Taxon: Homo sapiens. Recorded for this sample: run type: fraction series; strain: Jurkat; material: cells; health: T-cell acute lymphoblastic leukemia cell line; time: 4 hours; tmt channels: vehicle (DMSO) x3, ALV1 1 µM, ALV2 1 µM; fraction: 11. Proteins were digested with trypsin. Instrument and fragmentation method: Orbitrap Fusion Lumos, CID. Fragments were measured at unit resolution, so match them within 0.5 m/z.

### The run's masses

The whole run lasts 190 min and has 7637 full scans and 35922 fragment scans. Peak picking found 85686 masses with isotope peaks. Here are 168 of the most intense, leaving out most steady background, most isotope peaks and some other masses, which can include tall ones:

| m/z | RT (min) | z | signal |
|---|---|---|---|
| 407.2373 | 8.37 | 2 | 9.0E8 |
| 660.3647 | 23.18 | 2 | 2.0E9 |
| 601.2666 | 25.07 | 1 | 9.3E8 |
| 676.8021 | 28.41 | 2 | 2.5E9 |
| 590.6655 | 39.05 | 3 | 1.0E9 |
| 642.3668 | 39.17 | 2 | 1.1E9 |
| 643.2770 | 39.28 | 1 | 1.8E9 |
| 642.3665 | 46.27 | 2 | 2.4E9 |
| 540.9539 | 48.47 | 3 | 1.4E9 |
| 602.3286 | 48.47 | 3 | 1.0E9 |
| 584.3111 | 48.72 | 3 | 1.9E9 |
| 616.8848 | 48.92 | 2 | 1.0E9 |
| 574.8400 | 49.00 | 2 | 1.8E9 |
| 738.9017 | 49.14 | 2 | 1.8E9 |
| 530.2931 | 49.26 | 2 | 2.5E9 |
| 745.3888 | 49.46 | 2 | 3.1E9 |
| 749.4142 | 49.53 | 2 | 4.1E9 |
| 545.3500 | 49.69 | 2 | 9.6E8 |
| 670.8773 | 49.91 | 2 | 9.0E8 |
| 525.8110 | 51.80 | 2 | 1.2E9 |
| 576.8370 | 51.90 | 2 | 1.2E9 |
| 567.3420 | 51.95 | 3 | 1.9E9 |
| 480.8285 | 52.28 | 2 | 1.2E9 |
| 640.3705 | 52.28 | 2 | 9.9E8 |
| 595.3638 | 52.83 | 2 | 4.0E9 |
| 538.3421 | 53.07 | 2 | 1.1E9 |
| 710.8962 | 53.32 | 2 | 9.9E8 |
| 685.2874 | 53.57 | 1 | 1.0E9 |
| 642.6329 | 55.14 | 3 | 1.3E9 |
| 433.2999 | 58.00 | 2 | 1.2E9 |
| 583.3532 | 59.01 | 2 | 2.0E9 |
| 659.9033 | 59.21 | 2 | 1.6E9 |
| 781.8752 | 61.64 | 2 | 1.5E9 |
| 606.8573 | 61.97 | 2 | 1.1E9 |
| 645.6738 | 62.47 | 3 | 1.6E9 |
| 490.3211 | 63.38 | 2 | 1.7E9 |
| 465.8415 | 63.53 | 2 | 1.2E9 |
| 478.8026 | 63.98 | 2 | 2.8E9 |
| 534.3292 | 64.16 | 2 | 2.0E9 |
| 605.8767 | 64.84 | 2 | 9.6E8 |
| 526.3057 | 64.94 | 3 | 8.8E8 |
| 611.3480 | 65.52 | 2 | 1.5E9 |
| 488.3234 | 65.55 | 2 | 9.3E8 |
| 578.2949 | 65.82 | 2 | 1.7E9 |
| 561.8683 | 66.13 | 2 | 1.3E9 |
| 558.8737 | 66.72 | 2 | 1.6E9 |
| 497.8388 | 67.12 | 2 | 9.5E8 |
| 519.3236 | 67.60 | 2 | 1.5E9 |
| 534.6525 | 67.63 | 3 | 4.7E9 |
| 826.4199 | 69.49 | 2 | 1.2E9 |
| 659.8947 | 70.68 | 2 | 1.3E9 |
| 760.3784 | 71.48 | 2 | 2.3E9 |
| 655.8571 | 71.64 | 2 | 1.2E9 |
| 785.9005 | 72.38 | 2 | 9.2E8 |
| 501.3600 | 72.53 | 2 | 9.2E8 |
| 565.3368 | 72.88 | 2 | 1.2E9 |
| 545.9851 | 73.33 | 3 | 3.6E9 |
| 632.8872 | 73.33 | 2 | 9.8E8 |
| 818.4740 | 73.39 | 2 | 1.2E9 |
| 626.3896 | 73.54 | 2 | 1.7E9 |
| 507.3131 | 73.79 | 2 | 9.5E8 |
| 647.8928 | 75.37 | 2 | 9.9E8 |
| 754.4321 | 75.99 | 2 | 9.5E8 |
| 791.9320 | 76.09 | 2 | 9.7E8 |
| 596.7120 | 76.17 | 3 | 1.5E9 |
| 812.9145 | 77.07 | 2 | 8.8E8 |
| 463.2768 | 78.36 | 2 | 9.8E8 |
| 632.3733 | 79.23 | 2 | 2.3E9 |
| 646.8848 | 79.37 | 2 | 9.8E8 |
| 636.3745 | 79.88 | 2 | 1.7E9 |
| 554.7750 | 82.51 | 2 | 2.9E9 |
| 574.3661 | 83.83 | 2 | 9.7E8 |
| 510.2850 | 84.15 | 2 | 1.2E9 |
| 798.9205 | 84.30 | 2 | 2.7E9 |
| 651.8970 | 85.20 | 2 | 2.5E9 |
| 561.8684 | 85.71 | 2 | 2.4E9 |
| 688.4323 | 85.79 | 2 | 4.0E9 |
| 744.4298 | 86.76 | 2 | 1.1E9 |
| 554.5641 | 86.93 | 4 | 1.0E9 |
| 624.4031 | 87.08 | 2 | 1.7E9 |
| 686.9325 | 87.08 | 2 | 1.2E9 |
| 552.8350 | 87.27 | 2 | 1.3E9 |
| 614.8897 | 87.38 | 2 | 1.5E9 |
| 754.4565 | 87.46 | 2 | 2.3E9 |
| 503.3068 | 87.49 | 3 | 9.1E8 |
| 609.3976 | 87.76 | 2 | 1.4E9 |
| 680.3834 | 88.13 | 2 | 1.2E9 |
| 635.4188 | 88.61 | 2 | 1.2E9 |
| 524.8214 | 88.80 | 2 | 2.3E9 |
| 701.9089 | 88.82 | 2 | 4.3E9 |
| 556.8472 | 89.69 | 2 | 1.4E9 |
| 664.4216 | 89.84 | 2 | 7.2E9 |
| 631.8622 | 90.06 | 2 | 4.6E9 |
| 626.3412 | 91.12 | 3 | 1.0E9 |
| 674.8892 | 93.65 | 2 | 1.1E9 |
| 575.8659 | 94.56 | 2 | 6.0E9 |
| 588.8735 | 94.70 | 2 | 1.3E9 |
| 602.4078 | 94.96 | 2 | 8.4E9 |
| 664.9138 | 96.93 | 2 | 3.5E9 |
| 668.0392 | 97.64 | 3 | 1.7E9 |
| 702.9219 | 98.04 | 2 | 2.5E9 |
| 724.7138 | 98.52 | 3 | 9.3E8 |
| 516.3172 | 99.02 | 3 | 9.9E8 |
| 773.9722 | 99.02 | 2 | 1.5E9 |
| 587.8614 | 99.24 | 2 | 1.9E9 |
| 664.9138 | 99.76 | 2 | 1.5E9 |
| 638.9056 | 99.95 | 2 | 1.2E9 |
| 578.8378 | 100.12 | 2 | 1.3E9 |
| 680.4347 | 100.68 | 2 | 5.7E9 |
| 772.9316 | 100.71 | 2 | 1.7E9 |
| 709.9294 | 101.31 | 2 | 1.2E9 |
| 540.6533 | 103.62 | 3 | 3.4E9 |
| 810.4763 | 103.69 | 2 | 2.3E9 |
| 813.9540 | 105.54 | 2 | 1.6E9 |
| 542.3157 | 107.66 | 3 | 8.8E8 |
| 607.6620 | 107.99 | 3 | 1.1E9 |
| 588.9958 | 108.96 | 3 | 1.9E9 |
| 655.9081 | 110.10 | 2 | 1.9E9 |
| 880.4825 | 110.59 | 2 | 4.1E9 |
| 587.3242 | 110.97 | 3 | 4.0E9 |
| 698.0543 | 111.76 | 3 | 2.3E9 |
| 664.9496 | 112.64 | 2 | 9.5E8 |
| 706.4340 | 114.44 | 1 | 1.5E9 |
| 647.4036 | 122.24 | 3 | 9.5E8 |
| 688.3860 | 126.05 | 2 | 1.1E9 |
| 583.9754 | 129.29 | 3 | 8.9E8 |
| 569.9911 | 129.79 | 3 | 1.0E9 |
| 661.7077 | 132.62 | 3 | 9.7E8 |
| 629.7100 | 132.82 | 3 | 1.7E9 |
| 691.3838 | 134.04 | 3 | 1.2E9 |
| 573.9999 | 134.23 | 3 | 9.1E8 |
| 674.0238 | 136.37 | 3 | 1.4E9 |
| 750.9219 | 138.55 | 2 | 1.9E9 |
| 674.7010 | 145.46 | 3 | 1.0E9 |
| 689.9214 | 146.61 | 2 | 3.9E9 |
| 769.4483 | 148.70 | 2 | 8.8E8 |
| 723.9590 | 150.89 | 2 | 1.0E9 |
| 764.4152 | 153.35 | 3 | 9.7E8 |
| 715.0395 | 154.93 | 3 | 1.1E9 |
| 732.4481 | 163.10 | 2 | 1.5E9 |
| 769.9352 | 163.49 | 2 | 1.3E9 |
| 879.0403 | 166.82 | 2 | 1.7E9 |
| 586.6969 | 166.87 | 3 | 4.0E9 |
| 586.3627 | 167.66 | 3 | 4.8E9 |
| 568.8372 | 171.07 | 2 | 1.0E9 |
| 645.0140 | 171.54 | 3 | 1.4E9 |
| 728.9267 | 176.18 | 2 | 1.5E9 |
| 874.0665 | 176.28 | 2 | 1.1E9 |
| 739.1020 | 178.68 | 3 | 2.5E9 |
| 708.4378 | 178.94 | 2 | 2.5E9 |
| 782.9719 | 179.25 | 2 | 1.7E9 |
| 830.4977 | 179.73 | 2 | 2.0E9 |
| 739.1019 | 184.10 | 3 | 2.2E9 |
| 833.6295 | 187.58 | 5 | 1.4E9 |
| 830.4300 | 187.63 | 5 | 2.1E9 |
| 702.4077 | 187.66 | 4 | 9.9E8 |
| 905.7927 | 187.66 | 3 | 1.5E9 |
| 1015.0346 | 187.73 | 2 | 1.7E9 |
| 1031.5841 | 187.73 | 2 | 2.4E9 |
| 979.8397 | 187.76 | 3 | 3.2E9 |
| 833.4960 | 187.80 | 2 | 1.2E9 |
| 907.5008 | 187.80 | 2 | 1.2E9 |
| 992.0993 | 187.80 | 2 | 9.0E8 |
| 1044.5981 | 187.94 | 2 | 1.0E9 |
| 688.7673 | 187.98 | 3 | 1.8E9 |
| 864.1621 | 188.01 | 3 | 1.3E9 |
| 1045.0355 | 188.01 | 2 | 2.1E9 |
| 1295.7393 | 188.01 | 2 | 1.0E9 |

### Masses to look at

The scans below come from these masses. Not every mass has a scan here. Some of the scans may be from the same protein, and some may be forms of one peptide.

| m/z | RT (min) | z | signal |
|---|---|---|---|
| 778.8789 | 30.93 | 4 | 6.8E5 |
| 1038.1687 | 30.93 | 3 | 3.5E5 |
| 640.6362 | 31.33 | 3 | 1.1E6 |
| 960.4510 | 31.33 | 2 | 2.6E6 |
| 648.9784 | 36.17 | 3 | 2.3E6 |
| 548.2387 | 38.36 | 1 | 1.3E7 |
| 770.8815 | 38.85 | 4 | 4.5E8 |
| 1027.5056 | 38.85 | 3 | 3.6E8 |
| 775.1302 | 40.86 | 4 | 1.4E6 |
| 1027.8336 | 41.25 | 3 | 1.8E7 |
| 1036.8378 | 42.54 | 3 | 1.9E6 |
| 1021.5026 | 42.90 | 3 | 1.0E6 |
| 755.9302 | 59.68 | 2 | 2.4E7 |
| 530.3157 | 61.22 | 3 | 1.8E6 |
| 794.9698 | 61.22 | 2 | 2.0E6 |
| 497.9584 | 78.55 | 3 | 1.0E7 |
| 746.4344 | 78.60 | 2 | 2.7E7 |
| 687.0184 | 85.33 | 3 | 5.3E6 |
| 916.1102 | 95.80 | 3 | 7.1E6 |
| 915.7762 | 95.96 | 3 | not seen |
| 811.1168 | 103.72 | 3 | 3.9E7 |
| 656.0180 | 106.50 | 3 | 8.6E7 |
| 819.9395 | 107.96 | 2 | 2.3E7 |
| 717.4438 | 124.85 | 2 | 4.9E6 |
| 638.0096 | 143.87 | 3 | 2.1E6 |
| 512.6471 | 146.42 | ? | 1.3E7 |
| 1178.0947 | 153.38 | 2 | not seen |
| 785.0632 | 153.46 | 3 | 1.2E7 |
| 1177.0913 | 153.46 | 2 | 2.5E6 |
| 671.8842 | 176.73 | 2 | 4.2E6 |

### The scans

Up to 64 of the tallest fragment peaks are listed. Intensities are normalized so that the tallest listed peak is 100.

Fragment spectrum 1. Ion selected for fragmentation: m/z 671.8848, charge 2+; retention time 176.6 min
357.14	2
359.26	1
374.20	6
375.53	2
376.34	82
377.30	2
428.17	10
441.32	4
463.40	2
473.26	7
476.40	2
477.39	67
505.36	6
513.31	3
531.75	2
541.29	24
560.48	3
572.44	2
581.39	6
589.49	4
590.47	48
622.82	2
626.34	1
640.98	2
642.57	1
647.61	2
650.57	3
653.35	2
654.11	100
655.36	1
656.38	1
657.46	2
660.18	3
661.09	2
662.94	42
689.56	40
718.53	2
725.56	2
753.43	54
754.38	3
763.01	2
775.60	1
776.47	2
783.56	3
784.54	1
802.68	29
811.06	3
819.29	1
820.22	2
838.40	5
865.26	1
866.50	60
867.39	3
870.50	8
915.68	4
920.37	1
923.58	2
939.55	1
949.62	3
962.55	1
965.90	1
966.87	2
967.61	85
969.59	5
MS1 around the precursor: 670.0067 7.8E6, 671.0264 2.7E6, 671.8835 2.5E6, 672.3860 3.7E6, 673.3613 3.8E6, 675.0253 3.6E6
Ion assignments: 376.34 y1 | 377.30 y1 13C | 428.17 b2 | 473.26 y2 | 560.48 y3 | 662.94 p-H2O++ | 689.56 y4 | 783.56 b5 | 784.54 b5 13C | 870.50 b6 | 915.68 y6 | 949.62 b7-H2O | 967.61 b7
Sequence: [TMT6plex]-PTEPESPK[TMT6plex], tentative, 60%

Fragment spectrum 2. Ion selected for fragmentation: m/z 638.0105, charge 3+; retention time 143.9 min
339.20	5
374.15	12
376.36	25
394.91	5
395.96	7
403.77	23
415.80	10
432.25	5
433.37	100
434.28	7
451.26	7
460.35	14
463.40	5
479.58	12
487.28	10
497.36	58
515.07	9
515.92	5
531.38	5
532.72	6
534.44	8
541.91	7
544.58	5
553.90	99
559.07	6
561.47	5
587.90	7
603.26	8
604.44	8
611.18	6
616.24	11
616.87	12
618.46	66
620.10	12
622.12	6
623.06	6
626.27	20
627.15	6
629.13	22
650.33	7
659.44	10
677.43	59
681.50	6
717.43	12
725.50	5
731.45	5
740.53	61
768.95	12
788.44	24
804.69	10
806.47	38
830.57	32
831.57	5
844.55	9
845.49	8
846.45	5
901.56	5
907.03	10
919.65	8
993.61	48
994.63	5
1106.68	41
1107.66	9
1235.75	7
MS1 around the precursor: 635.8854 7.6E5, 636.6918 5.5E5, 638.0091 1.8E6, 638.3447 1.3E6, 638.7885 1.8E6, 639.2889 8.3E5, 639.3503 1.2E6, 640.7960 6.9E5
Ion assignments: 339.20 y4++ | 376.36 y1 | 403.77 y5++ | 415.80 b5++ | 433.37 y2 | 434.28 y2 13C | 451.26 y6-H2O++ | 460.35 y6++ | 497.36 b6++ | 541.91 y7++ | 553.90 b7++ | 603.26 b3 | 618.46 b8++ | 659.44 y4-H2O | 677.43 y4 | 717.43 b4 | 731.45 b10-H2O++ | 740.53 b10++ | 788.44 y5-H2O | 806.47 y5 | 830.57 b5 | 831.57 b5 13C | 901.56 y6-H2O | 919.65 y6 | 993.61 b6 | 994.63 b6 13C | 1106.68 b7 | 1107.66 b7 13C | 1235.75 b8
Sequence: [TMT6plex]-EMLNLYIEN[Deamidated]EGK[TMT6plex], confident, 98%

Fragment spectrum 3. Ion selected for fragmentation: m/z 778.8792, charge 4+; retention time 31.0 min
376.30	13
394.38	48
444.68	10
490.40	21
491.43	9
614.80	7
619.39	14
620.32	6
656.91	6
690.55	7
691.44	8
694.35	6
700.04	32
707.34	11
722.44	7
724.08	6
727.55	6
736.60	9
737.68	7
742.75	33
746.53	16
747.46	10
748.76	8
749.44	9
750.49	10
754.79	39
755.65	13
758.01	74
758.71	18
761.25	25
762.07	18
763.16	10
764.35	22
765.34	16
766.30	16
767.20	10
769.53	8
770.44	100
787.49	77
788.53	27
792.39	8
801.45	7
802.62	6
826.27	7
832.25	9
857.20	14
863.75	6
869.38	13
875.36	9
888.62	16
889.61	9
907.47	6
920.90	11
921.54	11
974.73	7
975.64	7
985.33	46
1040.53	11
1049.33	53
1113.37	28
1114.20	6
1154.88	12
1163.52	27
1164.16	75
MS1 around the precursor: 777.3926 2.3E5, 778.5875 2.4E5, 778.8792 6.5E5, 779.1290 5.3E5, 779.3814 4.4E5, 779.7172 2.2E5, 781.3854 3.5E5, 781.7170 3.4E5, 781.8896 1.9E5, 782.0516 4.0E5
Ion assignments: 376.30 y1 | 394.38 y5++ | 490.40 y2 | 491.43 y2 13C | 619.39 y3 | 690.55 y4 | 769.53 y5-H2O | 770.44 y5-NH3 | 787.49 y5 | 788.53 y5 13C | 792.39 b11++ | 857.20 b12++ | 888.62 y6 | 889.61 y6 13C | 920.90 b13++ | 985.33 b14++ | 1049.33 b15++ | 1113.37 b16++ | 1163.52 b17++
Sequence: [TMT6plex]-M[Dioxidation]QVDQEEPHVEEQQQQTPAENK[TMT6plex], fairly confident, 85%

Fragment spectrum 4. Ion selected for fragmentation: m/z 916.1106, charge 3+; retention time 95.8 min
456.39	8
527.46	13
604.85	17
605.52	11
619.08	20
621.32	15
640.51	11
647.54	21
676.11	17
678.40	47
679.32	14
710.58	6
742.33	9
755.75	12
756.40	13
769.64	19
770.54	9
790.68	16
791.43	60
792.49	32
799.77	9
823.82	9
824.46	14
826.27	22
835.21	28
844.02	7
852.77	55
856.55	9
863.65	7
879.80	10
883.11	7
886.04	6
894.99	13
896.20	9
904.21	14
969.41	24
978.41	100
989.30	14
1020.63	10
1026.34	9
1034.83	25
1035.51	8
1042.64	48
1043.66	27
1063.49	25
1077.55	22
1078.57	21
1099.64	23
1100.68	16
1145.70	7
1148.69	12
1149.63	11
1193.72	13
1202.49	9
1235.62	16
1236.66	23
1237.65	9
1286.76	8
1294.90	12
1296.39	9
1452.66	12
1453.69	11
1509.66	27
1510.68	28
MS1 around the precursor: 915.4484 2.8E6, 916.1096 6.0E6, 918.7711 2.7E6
Ion assignments: 456.39 b2 | 527.46 b3 | 619.08 b10++ | 621.32 y5 | 640.51 b4 | 647.54 b11++ | 676.11 b12++ | 678.40 y6 | 679.32 y6 13C | 755.75 y15++ or b13++ | 769.64 b5 | 770.54 b5 13C | 791.43 y7 | 792.49 y7 13C | 823.82 y16++ | 835.21 b15++ | 852.77 y17++ | 856.55 b6 | 863.65 b16++ | 978.41 b18++ | 1020.63 y9 | 1034.83 b19++ | 1042.64 b8 | 1043.66 b8 13C | 1077.55 y10 | 1099.64 b9 | 1100.68 b9 13C | 1145.70 y23++ | 1148.69 y11 | 1149.63 y11 13C | 1235.62 y12 | 1236.66 b10 | 1237.65 b10 13C | 1452.66 y14 | 1453.69 y14 13C | 1509.66 y15
Sequence: [TMT6plex]-ILALESADGHGGC[Carbamidomethyl]SAGNDIGPYGER via the M+1 peak, confident, 98%

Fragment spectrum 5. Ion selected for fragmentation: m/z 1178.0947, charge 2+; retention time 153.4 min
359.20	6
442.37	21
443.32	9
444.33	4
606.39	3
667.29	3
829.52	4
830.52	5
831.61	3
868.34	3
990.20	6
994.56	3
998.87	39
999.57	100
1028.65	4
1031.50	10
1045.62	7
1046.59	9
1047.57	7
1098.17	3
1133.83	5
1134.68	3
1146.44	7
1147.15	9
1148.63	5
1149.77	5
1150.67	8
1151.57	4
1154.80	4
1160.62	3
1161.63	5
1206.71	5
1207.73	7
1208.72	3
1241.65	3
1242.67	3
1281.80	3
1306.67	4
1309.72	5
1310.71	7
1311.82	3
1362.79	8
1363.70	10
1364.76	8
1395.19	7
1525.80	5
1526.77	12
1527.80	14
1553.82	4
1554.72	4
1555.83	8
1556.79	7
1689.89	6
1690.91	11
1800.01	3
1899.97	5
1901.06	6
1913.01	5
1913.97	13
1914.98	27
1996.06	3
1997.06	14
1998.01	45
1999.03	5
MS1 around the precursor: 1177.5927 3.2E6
Ion assignments: 359.20 b1 | 442.37 y4 | 829.52 b5 | 1028.65 y9-NH3 | 1031.50 b7-H2O | 1045.62 y9 | 1148.63 b8
Sequence: [TMT6plex]-EPPLYYGVC[Carbamidomethyl]PVYEDVPAR via the M+2 peak, tentative, 60% or [TMT6plex]-PDNFIFGQC[Carbamidomethyl]GAGNNWAK[TMT6plex] via the M+1 peak, doubtful, 5%

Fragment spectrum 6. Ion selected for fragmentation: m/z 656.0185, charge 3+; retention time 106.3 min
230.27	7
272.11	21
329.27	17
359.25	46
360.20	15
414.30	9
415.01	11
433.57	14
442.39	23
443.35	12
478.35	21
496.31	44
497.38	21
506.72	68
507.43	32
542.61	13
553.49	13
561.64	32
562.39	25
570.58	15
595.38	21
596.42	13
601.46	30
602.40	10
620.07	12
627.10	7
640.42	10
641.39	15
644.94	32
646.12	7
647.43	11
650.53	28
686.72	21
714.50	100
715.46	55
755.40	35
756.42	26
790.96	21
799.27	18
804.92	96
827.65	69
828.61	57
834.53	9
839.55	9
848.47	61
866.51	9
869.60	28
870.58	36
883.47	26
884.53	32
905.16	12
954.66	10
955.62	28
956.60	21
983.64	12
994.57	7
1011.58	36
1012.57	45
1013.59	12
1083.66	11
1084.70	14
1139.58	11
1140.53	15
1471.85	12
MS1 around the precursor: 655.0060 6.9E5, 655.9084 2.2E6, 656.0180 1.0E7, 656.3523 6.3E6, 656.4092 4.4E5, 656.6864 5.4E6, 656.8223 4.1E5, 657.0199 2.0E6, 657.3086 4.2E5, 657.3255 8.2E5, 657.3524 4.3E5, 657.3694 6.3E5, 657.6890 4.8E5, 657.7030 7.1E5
Ion assignments: 272.11 y2 | 359.25 y3 | 360.20 y3 13C | 414.30 b5++ | 442.39 y7++ | 496.31 y4 | 506.72 b7++ or y9++ | 542.61 b8++ | 570.58 y10++ | 595.38 y5 | 601.46 b3 | 602.40 b3 13C | 627.10 y11++ | 686.72 b10++ | 714.50 b4 | 715.46 b4 13C | 755.40 y6 | 804.92 b12++ | 827.65 b5 | 883.47 y7 | 955.62 b6 | 956.60 b6 13C | 1011.58 y9 | 1012.57 b7 | 1013.59 b7 13C | 1083.66 b8 | 1139.58 y10
Sequence: [TMT6plex]-LEELIQGAQC[Carbamidomethyl]VHSPR, confident, 99%

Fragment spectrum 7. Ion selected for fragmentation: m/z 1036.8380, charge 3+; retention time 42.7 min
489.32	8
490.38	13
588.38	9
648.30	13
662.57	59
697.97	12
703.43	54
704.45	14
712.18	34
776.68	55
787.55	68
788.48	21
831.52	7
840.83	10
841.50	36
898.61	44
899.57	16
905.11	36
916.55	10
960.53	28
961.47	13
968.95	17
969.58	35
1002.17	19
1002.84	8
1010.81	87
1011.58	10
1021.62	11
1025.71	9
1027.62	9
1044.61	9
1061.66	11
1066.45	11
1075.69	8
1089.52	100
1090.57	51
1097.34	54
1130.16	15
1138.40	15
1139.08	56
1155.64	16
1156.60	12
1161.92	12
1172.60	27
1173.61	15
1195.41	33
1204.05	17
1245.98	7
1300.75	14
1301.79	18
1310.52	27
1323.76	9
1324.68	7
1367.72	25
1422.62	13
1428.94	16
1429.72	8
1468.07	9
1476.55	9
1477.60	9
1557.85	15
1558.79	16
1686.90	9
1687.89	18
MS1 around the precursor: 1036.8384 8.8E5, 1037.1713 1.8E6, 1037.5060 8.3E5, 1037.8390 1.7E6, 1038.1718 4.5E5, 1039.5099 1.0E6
Relative to scan 3, the neutral mass is about 4.00 Da lighter. Shared peaks include that scan's y2 and y5. Moved by the same mass, divided by the ion's charge: that scan's b17++ to 1161.92.
Ion assignments: 489.32 b2 | 490.38 y2 | 588.38 b3 | 662.57 b9++ | 703.43 b4 | 704.45 b4 13C | 712.18 b10++ | 776.68 b11++ | 787.55 y5 | 788.48 y5 13C | 831.52 b5 | 905.11 b13++ | 916.55 y6 | 960.53 b6 | 961.47 b6 13C | 968.95 b14++ | 1010.81 y15++ | 1027.62 y7-NH3 | 1044.61 y7 | 1089.52 b7 | 1090.57 b7 13C | 1097.34 b16++ | 1155.64 y8-NH3 | 1156.60 y8-NH3 13C | 1161.92 b17++ | 1172.60 y8 | 1173.61 y8 13C | 1204.05 y18++ | 1245.98 b19++ | 1300.75 y9 | 1310.52 b20++ or y20++ | 1323.76 b9 | 1324.68 b9 13C | 1422.62 b10 | 1557.85 y11 | 1558.79 y11 13C | 1686.90 y12
Sequence: [TMT6plex]-MQVDQEEPHVEEQQQQT[Formyl]PAENK[TMT6plex], fairly confident, 90%

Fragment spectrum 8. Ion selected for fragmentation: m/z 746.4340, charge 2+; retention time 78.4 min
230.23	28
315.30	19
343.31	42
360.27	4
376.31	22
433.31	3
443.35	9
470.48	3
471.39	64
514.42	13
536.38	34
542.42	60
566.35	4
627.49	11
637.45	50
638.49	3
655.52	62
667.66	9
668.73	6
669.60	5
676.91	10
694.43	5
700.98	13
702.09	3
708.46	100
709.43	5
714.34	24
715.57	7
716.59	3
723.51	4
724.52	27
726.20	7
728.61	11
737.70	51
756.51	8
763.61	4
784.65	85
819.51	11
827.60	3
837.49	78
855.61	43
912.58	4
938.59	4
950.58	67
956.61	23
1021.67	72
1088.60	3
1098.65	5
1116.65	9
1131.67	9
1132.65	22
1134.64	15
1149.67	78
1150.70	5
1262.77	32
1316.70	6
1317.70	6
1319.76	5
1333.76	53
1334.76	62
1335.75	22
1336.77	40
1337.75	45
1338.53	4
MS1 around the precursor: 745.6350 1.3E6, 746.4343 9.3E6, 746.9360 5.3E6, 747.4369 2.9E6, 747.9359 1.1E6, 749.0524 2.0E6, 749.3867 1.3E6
Ion assignments: 315.30 a1 | 343.31 b1 | 376.31 y1 | 443.35 a2 | 471.39 b2 | 514.42 a3 | 536.38 y2 | 542.42 b3 | 566.35 y8-H2O++ | 627.49 a4 | 637.45 y3 | 655.52 b4 | 708.46 y4 | 709.43 y4 13C | 737.70 p-H2O++ | 756.51 a5 | 784.65 b5 | 819.51 y5-H2O | 827.60 a6 | 837.49 y5 | 855.61 b6 | 938.59 b7-H2O | 950.58 y6 | 956.61 b7 | 1021.67 y7 | 1088.60 a8 | 1098.65 b8-H2O | 1116.65 b8 | 1131.67 y8-H2O | 1132.65 y8-NH3 | 1149.67 y8 | 1150.70 y8 13C
Sequence: [TMT6plex]-LQALEATC[Carbamidomethyl]K[TMT6plex], confident, 99%

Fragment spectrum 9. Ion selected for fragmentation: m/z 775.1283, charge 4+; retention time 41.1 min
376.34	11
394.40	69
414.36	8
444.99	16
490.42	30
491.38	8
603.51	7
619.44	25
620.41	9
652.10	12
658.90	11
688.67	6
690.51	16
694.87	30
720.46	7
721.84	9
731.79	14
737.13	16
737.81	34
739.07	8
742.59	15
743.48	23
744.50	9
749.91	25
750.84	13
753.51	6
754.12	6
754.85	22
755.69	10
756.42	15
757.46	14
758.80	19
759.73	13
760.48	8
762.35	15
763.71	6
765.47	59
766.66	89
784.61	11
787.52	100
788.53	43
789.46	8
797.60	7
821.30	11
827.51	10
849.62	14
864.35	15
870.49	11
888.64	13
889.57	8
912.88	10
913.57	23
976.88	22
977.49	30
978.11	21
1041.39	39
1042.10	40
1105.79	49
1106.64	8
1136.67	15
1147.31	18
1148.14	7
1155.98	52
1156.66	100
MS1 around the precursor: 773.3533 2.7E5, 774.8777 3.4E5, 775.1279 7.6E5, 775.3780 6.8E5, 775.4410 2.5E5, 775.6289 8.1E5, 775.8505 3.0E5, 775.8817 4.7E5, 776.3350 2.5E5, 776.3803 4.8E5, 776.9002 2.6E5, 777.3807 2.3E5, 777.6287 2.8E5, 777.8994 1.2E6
Ion assignments: 376.34 y1 | 394.40 y5++ | 444.99 y6++ | 490.42 y2 | 491.38 y2 13C | 619.44 y3 | 620.41 y3 13C | 690.51 y4 | 765.47 y11++ | 787.52 y5 | 788.53 y5 13C | 849.62 b12++ | 870.49 y6-H2O or y13-H2O++ | 888.64 y6 | 889.57 y6 13C | 913.57 b13++ | 977.49 b6 or b14++ | 1041.39 b15++ | 1105.79 b16++ | 1147.31 b17-H2O++ | 1155.98 b17++
Sequence: [TMT6plex]-M[Oxidation]Q[Deamidated]VDQEEPHVEEQQQQTPAENK[TMT6plex], tentative, 45% or [TMT6plex]-M[Oxidation]QVDQ[Deamidated]EEPHVEEQQQQTPAENK[TMT6plex], tentative, 40%

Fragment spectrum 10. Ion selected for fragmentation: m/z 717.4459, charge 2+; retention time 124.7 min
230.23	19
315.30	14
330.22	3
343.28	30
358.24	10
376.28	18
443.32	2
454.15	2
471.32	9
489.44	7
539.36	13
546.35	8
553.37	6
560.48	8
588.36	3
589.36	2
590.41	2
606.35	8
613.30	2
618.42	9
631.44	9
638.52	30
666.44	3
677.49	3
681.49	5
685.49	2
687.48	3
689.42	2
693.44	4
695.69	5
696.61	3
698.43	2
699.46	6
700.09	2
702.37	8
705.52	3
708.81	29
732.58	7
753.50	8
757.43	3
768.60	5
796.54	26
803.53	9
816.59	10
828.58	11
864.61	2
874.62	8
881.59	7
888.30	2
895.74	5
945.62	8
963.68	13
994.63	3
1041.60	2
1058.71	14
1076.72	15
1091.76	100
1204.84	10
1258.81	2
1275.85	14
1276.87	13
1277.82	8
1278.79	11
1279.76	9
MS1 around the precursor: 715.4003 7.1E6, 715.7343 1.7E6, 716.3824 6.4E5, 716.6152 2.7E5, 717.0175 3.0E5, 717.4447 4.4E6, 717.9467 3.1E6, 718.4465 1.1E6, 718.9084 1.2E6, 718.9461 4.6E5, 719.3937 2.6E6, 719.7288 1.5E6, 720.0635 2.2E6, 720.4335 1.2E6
Ion assignments: 330.22 a1 | 358.24 b1 | 376.28 y1 | 443.32 a2 | 471.32 b2 | 489.44 y2 | 560.48 y3 | 590.41 a3 | 618.42 b3 | 631.44 y4 | 685.49 y5-NH3 | 702.37 y5 | 708.81 p-H2O++ | 732.58 b4 | 803.53 b5 | 816.59 y6 | 874.62 b6 | 945.62 b7 | 963.68 y7 | 1041.60 b8-NH3 | 1058.71 b8 | 1076.72 y8
Sequence: [TMT6plex]-QLFNAAALK[TMT6plex], confident, 99%

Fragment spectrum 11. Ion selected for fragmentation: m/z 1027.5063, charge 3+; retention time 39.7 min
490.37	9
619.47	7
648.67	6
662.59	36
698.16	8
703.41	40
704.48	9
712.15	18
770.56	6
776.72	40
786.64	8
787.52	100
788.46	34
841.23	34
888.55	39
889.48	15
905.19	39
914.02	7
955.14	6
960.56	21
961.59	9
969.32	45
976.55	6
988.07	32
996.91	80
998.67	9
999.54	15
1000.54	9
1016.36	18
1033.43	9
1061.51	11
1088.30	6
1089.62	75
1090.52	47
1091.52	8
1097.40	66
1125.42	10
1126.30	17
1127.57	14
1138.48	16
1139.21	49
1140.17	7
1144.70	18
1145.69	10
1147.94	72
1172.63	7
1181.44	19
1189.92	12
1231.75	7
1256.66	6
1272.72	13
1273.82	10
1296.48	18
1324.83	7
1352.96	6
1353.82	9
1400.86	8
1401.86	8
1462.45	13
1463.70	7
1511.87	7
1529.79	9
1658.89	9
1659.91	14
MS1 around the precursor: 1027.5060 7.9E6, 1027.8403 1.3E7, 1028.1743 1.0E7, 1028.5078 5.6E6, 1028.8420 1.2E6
Compared with scan 7, this peptide measures about 28.00 Da lighter. Recurring here: that scan's b9++, b10++, b11++, b13++, b14++, b16++, y2 and y5. Moved by the same mass, divided by the ion's charge: that scan's b17++ to 1147.94, b19++ to 1231.75, y6 to 888.55, y8 to 1144.70, y9 to 1272.72.
Ion assignments: 490.37 y2 | 619.47 y3 | 662.59 b9++ | 703.41 b4 | 704.48 b4 13C | 712.15 b10++ | 770.56 y5-NH3 | 776.72 b11++ | 787.52 y5 | 788.46 y5 13C | 841.23 b12++ | 888.55 y6 | 889.48 y6 13C | 905.19 b13++ | 960.56 b6 | 961.59 b6 13C | 969.32 b14++ | 996.91 y15++ | 998.67 y7-H2O | 999.54 y7-NH3 | 1000.54 y7-NH3 13C | 1033.43 b15++ | 1061.51 y16++ or a7 | 1088.30 b16-H2O++ | 1089.62 b7 | 1090.52 b7 13C | 1097.40 b16++ | 1125.42 y17++ | 1127.57 y8-NH3 | 1144.70 y8 | 1145.69 y8 13C | 1147.94 b17++ | 1189.92 y18++ | 1231.75 b19++ | 1272.72 y9 | 1273.82 y9 13C | 1296.48 b20++ or y20++ | 1400.86 y10 | 1401.86 y10 13C | 1511.87 y11-H2O | 1529.79 y11 | 1658.89 y12
Sequence: [TMT6plex]-MQVDQEEPHVEEQQQQTPAENK[TMT6plex], confident, 99%

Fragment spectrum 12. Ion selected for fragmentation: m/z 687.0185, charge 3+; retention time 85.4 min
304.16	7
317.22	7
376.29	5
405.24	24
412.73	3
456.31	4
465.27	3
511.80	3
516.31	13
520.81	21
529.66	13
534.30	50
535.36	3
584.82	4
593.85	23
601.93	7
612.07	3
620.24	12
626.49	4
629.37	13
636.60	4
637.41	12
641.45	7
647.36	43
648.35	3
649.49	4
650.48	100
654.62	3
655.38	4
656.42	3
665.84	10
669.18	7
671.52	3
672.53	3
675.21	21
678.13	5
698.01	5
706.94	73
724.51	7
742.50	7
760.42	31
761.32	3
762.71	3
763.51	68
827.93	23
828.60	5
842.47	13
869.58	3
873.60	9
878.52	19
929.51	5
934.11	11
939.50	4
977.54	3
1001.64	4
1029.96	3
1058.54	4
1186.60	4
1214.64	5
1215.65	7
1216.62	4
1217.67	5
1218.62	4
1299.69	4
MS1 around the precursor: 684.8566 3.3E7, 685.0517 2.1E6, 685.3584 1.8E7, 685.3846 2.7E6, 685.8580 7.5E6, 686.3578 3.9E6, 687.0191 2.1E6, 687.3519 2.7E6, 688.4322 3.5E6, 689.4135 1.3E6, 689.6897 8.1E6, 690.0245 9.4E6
Ion assignments: 304.16 y2 | 317.22 b1 | 405.24 y3 | 516.31 y4-H2O | 520.81 b8-H2O++ | 529.66 b8++ | 534.30 y4 | 535.36 y4 13C | 584.82 b9-H2O++ | 593.85 b9++ | 626.49 b4 | 629.37 y5-H2O | 647.36 y5 | 648.35 y5 13C | 650.48 b10++ | 706.94 b11++ | 742.50 y6-H2O | 760.42 y6 | 761.32 y6 13C | 763.51 b12++ | 827.93 b13++ | 842.47 b6 | 873.60 y7 | 878.52 b14++ | 929.51 b7 | 934.11 b15-H2O++ | 1001.64 y8 | 1058.54 b8 | 1186.60 b9 | 1217.67 y10 | 1218.62 y10 13C | 1299.69 b10
Sequence: [TMT6plex]-SPPDSESEQLLLETER, confident, 99%

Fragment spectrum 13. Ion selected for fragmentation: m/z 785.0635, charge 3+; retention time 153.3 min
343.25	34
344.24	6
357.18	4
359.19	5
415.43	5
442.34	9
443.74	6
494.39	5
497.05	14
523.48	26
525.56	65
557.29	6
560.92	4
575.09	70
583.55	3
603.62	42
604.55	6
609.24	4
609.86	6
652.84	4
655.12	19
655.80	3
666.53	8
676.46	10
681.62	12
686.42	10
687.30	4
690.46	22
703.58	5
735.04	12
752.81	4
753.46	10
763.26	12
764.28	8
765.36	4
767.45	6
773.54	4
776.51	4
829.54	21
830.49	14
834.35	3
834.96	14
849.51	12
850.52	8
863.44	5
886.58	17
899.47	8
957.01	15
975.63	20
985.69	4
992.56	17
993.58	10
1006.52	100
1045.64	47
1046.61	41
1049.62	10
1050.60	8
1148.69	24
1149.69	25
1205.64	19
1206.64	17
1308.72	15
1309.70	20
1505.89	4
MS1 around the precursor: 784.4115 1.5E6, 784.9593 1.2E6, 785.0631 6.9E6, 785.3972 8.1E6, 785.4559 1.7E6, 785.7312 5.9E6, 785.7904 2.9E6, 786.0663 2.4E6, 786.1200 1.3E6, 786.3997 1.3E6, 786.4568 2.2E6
Ion assignments: 343.25 y3 | 359.19 b1 | 442.34 y4 | 497.05 b6++ | 523.48 y9++ | 525.56 b7++ or a3 | 557.29 y5 | 575.09 b8++ | 603.62 y10++ | 652.84 y11++ | 655.12 b9++ | 666.53 b4 | 681.62 y12++ | 686.42 y6 | 687.30 y6 13C | 703.58 b10++ | 763.26 y13++ | 829.54 b5 | 830.49 b5 13C | 849.51 y7 | 850.52 y7 13C | 992.56 b6 | 993.58 b6 13C | 1045.64 y9 | 1049.62 b7 | 1148.69 b8 | 1205.64 y10 | 1206.64 y10 13C | 1308.72 b9
Sequence: [TMT6plex]-EPPLYYGVC[Carbamidomethyl]PVYEDVPAR, confident, 99%

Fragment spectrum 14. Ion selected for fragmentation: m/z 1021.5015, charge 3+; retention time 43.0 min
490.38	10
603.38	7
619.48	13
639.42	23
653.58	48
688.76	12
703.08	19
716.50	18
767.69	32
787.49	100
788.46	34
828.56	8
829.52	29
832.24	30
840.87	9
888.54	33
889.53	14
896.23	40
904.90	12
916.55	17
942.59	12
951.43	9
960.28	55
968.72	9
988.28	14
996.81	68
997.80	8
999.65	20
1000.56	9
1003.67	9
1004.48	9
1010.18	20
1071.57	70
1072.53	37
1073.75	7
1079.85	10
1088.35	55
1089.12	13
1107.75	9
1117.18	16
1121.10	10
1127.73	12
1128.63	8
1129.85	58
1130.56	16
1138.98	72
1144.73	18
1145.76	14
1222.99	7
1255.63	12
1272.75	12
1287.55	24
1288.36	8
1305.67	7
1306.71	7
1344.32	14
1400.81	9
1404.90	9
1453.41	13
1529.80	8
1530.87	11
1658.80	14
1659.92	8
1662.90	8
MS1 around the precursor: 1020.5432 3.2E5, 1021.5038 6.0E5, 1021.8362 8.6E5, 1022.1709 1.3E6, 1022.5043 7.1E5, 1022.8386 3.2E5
Ion assignments: 490.38 y2 | 619.48 y3 | 653.58 b9++ | 703.08 b10++ | 767.69 b11++ | 787.49 y5 | 788.46 y5 13C | 832.24 b12++ | 888.54 y6 | 889.53 y6 13C | 896.23 b13++ | 942.59 b6 | 960.28 b14++ | 996.81 y15++ | 999.65 y7-NH3 | 1000.56 y7-NH3 13C | 1071.57 b7 | 1072.53 b7 13C | 1088.35 b16++ | 1127.73 y8-NH3 | 1128.63 y8-NH3 13C | 1129.85 b17-H2O++ | 1138.98 b17++ | 1144.73 y8 | 1145.76 y8 13C | 1222.99 b19++ | 1255.63 y9-NH3 | 1272.75 y9 | 1305.67 b9 | 1344.32 b21++ | 1400.81 y10 | 1404.90 b10 | 1529.80 y11 | 1658.80 y12 | 1659.92 y12 13C | 1662.90 b12
Sequence: [TMT6plex]-MQVD[Dehydrated]QEEPHVEEQQQQTPAENK[TMT6plex], tentative, 50% or [TMT6plex]-MQVDQE[Dehydrated]EPHVEEQQQQTPAENK[TMT6plex], doubtful, 25% or [TMT6plex]-MQVDQEE[Dehydrated]PHVEEQQQQTPAENK[TMT6plex], doubtful, 10%

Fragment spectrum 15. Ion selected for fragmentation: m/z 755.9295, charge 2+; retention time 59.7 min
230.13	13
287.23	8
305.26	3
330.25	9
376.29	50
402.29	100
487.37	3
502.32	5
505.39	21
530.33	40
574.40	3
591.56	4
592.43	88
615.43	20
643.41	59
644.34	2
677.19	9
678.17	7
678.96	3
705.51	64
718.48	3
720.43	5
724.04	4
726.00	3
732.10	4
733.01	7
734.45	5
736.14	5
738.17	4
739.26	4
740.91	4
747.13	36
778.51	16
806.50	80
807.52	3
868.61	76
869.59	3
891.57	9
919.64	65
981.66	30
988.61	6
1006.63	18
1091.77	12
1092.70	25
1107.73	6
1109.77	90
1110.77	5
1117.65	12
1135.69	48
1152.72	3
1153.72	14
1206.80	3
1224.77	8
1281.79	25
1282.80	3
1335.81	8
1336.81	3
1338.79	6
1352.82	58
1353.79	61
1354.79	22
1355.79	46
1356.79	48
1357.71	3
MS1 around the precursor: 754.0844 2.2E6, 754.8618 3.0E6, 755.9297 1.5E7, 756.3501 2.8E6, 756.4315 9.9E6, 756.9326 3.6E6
Ion assignments: 287.23 b1 | 376.29 y1 | 402.29 b2 | 487.37 y2-H2O | 502.32 a3 | 505.39 y2 | 530.33 b3 | 574.40 y3-H2O | 592.43 y3 | 615.43 a4 | 643.41 b4 | 644.34 b4 13C | 705.51 y4 | 747.13 p-H2O++ | 778.51 a5 | 806.50 b5 | 807.52 b5 13C | 868.61 y5 | 869.59 y5 13C | 891.57 a6 | 919.64 b6 | 981.66 y6 | 988.61 b7-H2O | 1006.63 b7 | 1091.77 y7-H2O | 1092.70 y7-NH3 | 1107.73 a8 | 1109.77 y7 | 1110.77 y7 13C | 1117.65 b8-H2O | 1135.69 b8 | 1206.80 y8-H2O | 1224.77 y8
Sequence: [TMT6plex]-GDQLYISEK[TMT6plex], confident, 99%

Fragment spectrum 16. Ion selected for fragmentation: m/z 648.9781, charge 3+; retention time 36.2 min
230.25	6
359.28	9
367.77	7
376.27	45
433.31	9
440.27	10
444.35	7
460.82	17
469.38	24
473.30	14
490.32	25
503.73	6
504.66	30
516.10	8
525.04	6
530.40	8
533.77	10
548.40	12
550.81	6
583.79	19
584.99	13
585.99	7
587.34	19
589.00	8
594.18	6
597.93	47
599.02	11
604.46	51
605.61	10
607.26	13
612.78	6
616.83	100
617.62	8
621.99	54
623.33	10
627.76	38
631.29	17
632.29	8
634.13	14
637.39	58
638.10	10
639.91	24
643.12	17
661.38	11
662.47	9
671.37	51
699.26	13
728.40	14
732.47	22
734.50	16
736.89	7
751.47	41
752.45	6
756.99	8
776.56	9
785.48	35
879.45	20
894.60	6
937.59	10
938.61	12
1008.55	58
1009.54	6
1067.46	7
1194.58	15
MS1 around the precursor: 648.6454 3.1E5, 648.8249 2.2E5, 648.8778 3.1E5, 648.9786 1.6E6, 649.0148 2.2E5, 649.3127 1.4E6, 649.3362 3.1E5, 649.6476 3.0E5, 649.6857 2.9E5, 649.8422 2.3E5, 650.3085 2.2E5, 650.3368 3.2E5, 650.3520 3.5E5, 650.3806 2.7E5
Ion assignments: 359.28 y1-NH3 | 376.27 y1 | 440.27 b6++ | 469.38 y5++ | 473.30 y2-NH3 | 490.32 y2 | 504.66 b7++ | 525.04 y6-H2O++ | 533.77 y6++ | 587.34 y3-NH3 | 589.00 b8-H2O++ | 597.93 b8++ | 604.46 y3 | 605.61 y3 13C | 607.26 y7++ | 661.38 b4 | 671.37 b9++ | 728.40 b10++ | 732.47 b5 | 734.50 y4-NH3 | 751.47 y4 | 752.45 y4 13C | 776.56 b11-H2O++ | 785.48 b11++ | 879.45 b6 | 937.59 y5 | 1008.55 b7 | 1009.54 b7 13C | 1194.58 b8
Sequence: [TMT6plex]-STNEAM[Oxidation]EWM[Oxidation]NNK[TMT6plex], confident, 99%

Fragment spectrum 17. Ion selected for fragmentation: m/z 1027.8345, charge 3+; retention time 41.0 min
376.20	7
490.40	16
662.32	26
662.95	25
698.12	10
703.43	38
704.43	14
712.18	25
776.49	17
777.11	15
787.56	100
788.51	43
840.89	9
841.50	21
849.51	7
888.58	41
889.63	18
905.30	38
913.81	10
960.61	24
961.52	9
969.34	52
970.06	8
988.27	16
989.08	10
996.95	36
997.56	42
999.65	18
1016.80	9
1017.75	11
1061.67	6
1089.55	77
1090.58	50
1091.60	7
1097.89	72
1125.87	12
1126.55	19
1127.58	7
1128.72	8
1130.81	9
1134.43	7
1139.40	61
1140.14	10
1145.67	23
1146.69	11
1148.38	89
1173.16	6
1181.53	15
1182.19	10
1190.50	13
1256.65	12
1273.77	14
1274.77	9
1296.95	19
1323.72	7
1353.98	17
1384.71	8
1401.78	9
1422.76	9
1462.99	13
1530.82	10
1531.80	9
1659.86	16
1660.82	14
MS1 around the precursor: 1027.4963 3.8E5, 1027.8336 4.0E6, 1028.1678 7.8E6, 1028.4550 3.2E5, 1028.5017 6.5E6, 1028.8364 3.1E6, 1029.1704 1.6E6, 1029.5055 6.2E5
Ion assignments: 376.20 y1 | 490.40 y2 | 662.32 b9++ | 703.43 b4 | 704.43 b4 13C | 712.18 b10++ | 776.49 b11++ | 787.56 y5 | 788.51 y5 13C | 840.89 b12++ | 888.58 y6 | 889.63 y6 13C | 905.30 b13++ | 969.34 b14++ | 988.27 y15-H2O++ | 996.95 y15++ | 999.65 y7-NH3 | 1089.55 b7 | 1090.58 b7 13C | 1097.89 b16++ | 1128.72 y8-NH3 | 1145.67 y8 | 1146.69 y8 13C | 1148.38 b17++ | 1190.50 y18++ | 1256.65 y9-NH3 | 1273.77 y9 | 1274.77 y9 13C | 1296.95 b20++ or y20++ | 1323.72 b9 | 1353.98 b21++ | 1384.71 y10-NH3 | 1401.78 y10 | 1422.76 b10 | 1530.82 y11 | 1531.80 y11 13C | 1659.86 y12 | 1660.82 y12 13C
Sequence: [TMT6plex]-MQVDQEEPHVEEQQQ[Deamidated]QTPAENK[TMT6plex], tentative, 40% or [TMT6plex]-MQVDQEEPHVEEQQQQ[Deamidated]TPAENK[TMT6plex], doubtful, 35% or [TMT6plex]-MQVDQEEPHVEEQQ[Deamidated]QQTPAENK[TMT6plex], doubtful, 20%

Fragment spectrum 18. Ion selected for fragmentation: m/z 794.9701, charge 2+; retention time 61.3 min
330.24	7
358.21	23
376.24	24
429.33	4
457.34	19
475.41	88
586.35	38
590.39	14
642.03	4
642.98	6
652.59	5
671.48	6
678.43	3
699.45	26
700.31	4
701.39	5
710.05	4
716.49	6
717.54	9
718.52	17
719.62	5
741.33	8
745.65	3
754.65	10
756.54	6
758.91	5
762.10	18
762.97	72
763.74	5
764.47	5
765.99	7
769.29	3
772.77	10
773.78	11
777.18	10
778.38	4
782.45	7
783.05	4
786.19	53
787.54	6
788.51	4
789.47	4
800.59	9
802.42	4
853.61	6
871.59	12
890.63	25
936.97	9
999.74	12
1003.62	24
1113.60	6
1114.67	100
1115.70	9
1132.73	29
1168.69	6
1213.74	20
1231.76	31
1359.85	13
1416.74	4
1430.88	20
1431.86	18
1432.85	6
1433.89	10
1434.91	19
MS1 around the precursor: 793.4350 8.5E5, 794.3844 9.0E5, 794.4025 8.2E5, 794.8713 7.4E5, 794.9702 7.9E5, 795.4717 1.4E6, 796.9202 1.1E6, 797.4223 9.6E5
Ion assignments: 330.24 a1 | 358.21 b1 | 376.24 y1 | 429.33 a2 | 457.34 b2 | 475.41 y2 | 586.35 b3 | 590.39 y3 | 671.48 a4 | 699.45 b4 | 700.31 b4 13C | 701.39 y4-NH3 | 718.52 y4 | 719.62 y4 13C | 782.45 b5-H2O | 786.19 p-H2O++ | 800.59 b5 | 853.61 b6-H2O | 871.59 b6 | 890.63 y6 | 999.74 b7 | 1003.62 y7 | 1114.67 b8 | 1132.73 y8 | 1213.74 b9 | 1231.76 y9
Sequence: [TMT6plex]-QVELTAQDVK[TMT6plex], confident, 99%

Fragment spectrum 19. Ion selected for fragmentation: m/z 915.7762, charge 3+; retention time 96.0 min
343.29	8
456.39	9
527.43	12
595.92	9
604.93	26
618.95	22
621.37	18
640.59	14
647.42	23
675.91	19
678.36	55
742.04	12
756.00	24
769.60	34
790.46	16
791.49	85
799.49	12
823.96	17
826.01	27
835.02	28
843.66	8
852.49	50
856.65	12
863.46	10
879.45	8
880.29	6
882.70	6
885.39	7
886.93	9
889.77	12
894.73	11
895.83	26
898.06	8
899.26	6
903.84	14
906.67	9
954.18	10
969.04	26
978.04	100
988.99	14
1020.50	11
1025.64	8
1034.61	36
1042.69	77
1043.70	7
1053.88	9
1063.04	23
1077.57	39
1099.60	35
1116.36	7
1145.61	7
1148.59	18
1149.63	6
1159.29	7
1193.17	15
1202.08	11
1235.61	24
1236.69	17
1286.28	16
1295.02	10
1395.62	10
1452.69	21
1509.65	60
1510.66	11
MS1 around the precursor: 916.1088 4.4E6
Ion assignments: 343.29 b1 | 456.39 b2 | 527.43 b3 | 621.37 y5 | 640.59 b4 | 647.42 b11++ | 675.91 b12++ | 678.36 y6 | 769.60 b5 | 790.46 b14-H2O++ | 791.49 y7 | 799.49 b14++ | 823.96 y16++ | 826.01 b15-H2O++ | 835.02 b15++ | 852.49 y17++ | 856.65 b6 | 863.46 b16++ | 969.04 b18-H2O++ | 978.04 b18++ | 988.99 y20++ | 1020.50 y9 | 1034.61 b19++ | 1042.69 b8 | 1043.70 b8 13C | 1063.04 b20++ | 1077.57 y10 | 1099.60 b9 | 1145.61 y23++ | 1148.59 y11 | 1149.63 y11 13C | 1193.17 b22++ or y24-H2O++ | 1202.08 y24++ | 1235.61 y12 | 1286.28 b24++ | 1395.62 y13 | 1452.69 y14 | 1509.65 y15 | 1510.66 y15 13C
Sequence: [TMT6plex]-ILALESADGHGGC[Carbamidomethyl]SAGNDIGPYGER, confident, 99%

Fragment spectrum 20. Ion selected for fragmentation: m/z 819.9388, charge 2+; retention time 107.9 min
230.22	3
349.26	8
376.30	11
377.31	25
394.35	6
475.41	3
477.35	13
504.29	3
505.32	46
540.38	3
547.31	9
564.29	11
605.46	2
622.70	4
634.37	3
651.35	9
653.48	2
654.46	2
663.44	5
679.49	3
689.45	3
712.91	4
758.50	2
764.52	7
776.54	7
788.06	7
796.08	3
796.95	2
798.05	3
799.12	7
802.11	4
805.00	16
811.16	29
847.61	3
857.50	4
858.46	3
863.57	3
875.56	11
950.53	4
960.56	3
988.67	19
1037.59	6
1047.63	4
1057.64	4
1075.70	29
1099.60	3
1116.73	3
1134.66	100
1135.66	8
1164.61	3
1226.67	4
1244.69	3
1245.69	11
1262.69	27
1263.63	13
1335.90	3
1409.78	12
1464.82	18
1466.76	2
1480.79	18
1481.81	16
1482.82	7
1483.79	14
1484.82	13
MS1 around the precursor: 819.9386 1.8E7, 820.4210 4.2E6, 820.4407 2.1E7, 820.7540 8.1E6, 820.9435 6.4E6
Ion assignments: 349.26 a1 | 377.31 b1 | 477.35 a2 | 505.32 b2 | 547.31 y4-NH3 | 564.29 y4 | 634.37 y5-NH3 | 651.35 y5 | 689.45 b4 | 758.50 b5-H2O | 764.52 y6 | 776.54 b5 | 811.16 p-H2O++ | 847.61 a6 | 857.50 b6-H2O | 863.57 y7 | 875.56 b6 | 950.53 y8 | 988.67 b7 | 1037.59 y9 | 1047.63 a8 | 1057.64 b8-H2O | 1075.70 b8 | 1116.73 y10-H2O | 1134.66 y10 | 1135.66 y10 13C | 1244.69 y11-H2O | 1245.69 y11-NH3 | 1262.69 y11 | 1263.63 y11 13C | 1335.90 b10 | 1464.82 b11
Sequence: [TMT6plex]-FQPSSVLSPYER, confident, 99%

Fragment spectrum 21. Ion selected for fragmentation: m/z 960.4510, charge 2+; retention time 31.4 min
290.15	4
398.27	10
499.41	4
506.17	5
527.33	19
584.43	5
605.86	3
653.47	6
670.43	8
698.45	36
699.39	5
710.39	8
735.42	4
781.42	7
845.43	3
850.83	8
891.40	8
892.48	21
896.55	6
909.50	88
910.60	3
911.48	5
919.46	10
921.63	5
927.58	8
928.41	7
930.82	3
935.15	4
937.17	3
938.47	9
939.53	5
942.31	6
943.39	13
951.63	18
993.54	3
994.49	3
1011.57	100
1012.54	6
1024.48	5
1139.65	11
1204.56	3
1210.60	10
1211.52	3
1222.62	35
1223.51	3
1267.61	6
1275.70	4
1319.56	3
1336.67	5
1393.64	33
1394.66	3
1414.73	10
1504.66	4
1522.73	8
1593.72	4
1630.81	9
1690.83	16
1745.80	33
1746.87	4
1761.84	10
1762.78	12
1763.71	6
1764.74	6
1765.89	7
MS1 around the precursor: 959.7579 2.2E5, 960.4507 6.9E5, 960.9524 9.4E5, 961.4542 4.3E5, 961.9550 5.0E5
Ion assignments: 290.15 y2 | 398.27 b2 | 499.41 a3 | 506.17 y4 | 527.33 b3 | 584.43 b4 | 653.47 y5 | 670.43 a5 | 698.45 b5 | 699.39 b5 13C | 710.39 y6 | 781.42 y7 | 891.40 y8-H2O | 892.48 y8-NH3 | 896.55 b7 | 909.50 y8 | 910.60 y8 13C | 951.63 p-H2O++ | 993.54 b8-H2O | 994.49 b8-NH3 | 1011.57 b8 | 1012.54 b8 13C | 1024.48 y9 | 1139.65 b9 | 1204.56 y11-H2O | 1210.60 b10 | 1211.52 b10 13C | 1222.62 y11 | 1223.51 y11 13C | 1267.61 b11 | 1319.56 y12-NH3 | 1336.67 y12 | 1393.64 y13 | 1394.66 y13 13C | 1414.73 b12 | 1504.66 y14-H2O | 1522.73 y14 | 1593.72 y15 | 1630.81 b14 | 1745.80 b15 | 1746.87 b15 13C
Sequence: [TMT6plex]-PAEGNPTDQAGFSEDR, confident, 99%

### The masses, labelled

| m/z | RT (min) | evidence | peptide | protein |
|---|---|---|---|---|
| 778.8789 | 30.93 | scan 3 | [TMT6plex]-M[Dioxidation]QVDQEEPHVEEQQQQTPAENK[TMT6plex] | HSPA4 |
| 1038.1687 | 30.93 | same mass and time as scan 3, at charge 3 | [TMT6plex]-M[Dioxidation]QVDQEEPHVEEQQQQTPAENK[TMT6plex] | HSPA4 |
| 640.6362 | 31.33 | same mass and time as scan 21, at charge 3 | [TMT6plex]-PAEGNPTDQAGFSEDR | ANKLE2 |
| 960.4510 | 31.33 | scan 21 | [TMT6plex]-PAEGNPTDQAGFSEDR | ANKLE2 |
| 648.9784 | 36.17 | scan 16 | [TMT6plex]-STNEAM[Oxidation]EWM[Oxidation]NNK[TMT6plex] | HSPA4 |
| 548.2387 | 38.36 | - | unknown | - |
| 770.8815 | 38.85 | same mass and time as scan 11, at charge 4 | [TMT6plex]-MQVDQEEPHVEEQQQQTPAENK[TMT6plex] | HSPA4 |
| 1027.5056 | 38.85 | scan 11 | [TMT6plex]-MQVDQEEPHVEEQQQQTPAENK[TMT6plex] | HSPA4 |
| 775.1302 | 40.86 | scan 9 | [TMT6plex]-M[Oxidation]Q[Deamidated]VDQEEPHVEEQQQQTPAENK[TMT6plex] (site uncertain) | HSPA4 |
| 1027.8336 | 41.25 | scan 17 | [TMT6plex]-MQVDQEEPHVEEQQQ[Deamidated]QTPAENK[TMT6plex] (site uncertain) | HSPA4 |
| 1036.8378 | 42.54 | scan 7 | [TMT6plex]-MQVDQEEPHVEEQQQQT[Formyl]PAENK[TMT6plex] | HSPA4 |
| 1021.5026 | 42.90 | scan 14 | [TMT6plex]-MQVD[Dehydrated]QEEPHVEEQQQQTPAENK[TMT6plex] (site uncertain) | HSPA4 |
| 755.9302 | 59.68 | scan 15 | [TMT6plex]-GDQLYISEK[TMT6plex] | PLEKHO1 |
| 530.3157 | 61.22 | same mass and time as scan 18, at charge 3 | [TMT6plex]-QVELTAQDVK[TMT6plex] | NOA1 |
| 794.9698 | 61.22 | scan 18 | [TMT6plex]-QVELTAQDVK[TMT6plex] | NOA1 |
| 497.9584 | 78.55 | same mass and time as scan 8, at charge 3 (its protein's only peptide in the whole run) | [TMT6plex]-LQALEATC[Carbamidomethyl]K[TMT6plex] | BANP (rests on one peptide) |
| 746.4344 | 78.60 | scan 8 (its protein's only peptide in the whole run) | [TMT6plex]-LQALEATC[Carbamidomethyl]K[TMT6plex] | BANP (rests on one peptide) |
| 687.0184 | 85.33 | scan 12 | [TMT6plex]-SPPDSESEQLLLETER | PLEKHO1 |
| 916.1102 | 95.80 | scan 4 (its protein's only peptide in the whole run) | [TMT6plex]-ILALESADGHGGC[Carbamidomethyl]SAGNDIGPYGER via the M+1 peak | SHKBP1 (rests on one peptide) |
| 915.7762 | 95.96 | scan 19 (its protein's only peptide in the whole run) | [TMT6plex]-ILALESADGHGGC[Carbamidomethyl]SAGNDIGPYGER | SHKBP1 (rests on one peptide) |
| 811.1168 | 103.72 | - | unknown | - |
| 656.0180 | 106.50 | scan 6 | [TMT6plex]-LEELIQGAQC[Carbamidomethyl]VHSPR | SKIC2 |
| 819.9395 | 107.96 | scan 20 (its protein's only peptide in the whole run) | [TMT6plex]-FQPSSVLSPYER | TSEN54 (rests on one peptide) |
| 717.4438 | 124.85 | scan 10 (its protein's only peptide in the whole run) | [TMT6plex]-QLFNAAALK[TMT6plex] | ZNF646 (rests on one peptide) |
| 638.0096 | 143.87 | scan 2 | [TMT6plex]-EMLNLYIEN[Deamidated]EGK[TMT6plex] | HSPA4 |
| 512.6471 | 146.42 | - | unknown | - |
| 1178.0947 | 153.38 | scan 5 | [TMT6plex]-EPPLYYGVC[Carbamidomethyl]PVYEDVPAR via the M+2 peak (uncertain) | ANKLE2, if the peptide is right |
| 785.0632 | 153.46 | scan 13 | [TMT6plex]-EPPLYYGVC[Carbamidomethyl]PVYEDVPAR | ANKLE2 |
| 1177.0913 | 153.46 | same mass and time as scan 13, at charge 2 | [TMT6plex]-EPPLYYGVC[Carbamidomethyl]PVYEDVPAR | ANKLE2 |
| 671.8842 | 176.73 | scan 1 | [TMT6plex]-PTEPESPK[TMT6plex] (uncertain) | - |

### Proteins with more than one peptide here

- Scans 2, 3, 7, 9, 11, 14, 16 and 17: 3 peptides of Heat shock 70 kDa protein 4 (HSPA4, P34932). These scans cover residues 522-543, 592-603 and 737-748 of its 840 residues.
- Scans 12 and 15: 2 peptides of Pleckstrin homology domain-containing family O member 1 (PLEKHO1, Q53GL0). These scans cover residues 50-58 and 342-357 of its 409 residues.
- Scans 13 and 21: 2 peptides of Ankyrin repeat and LEM domain-containing protein 2 (ANKLE2, Q86XL3). These scans cover residues 140-155 and 195-212 of its 938 residues. Scan 5 may belong here too.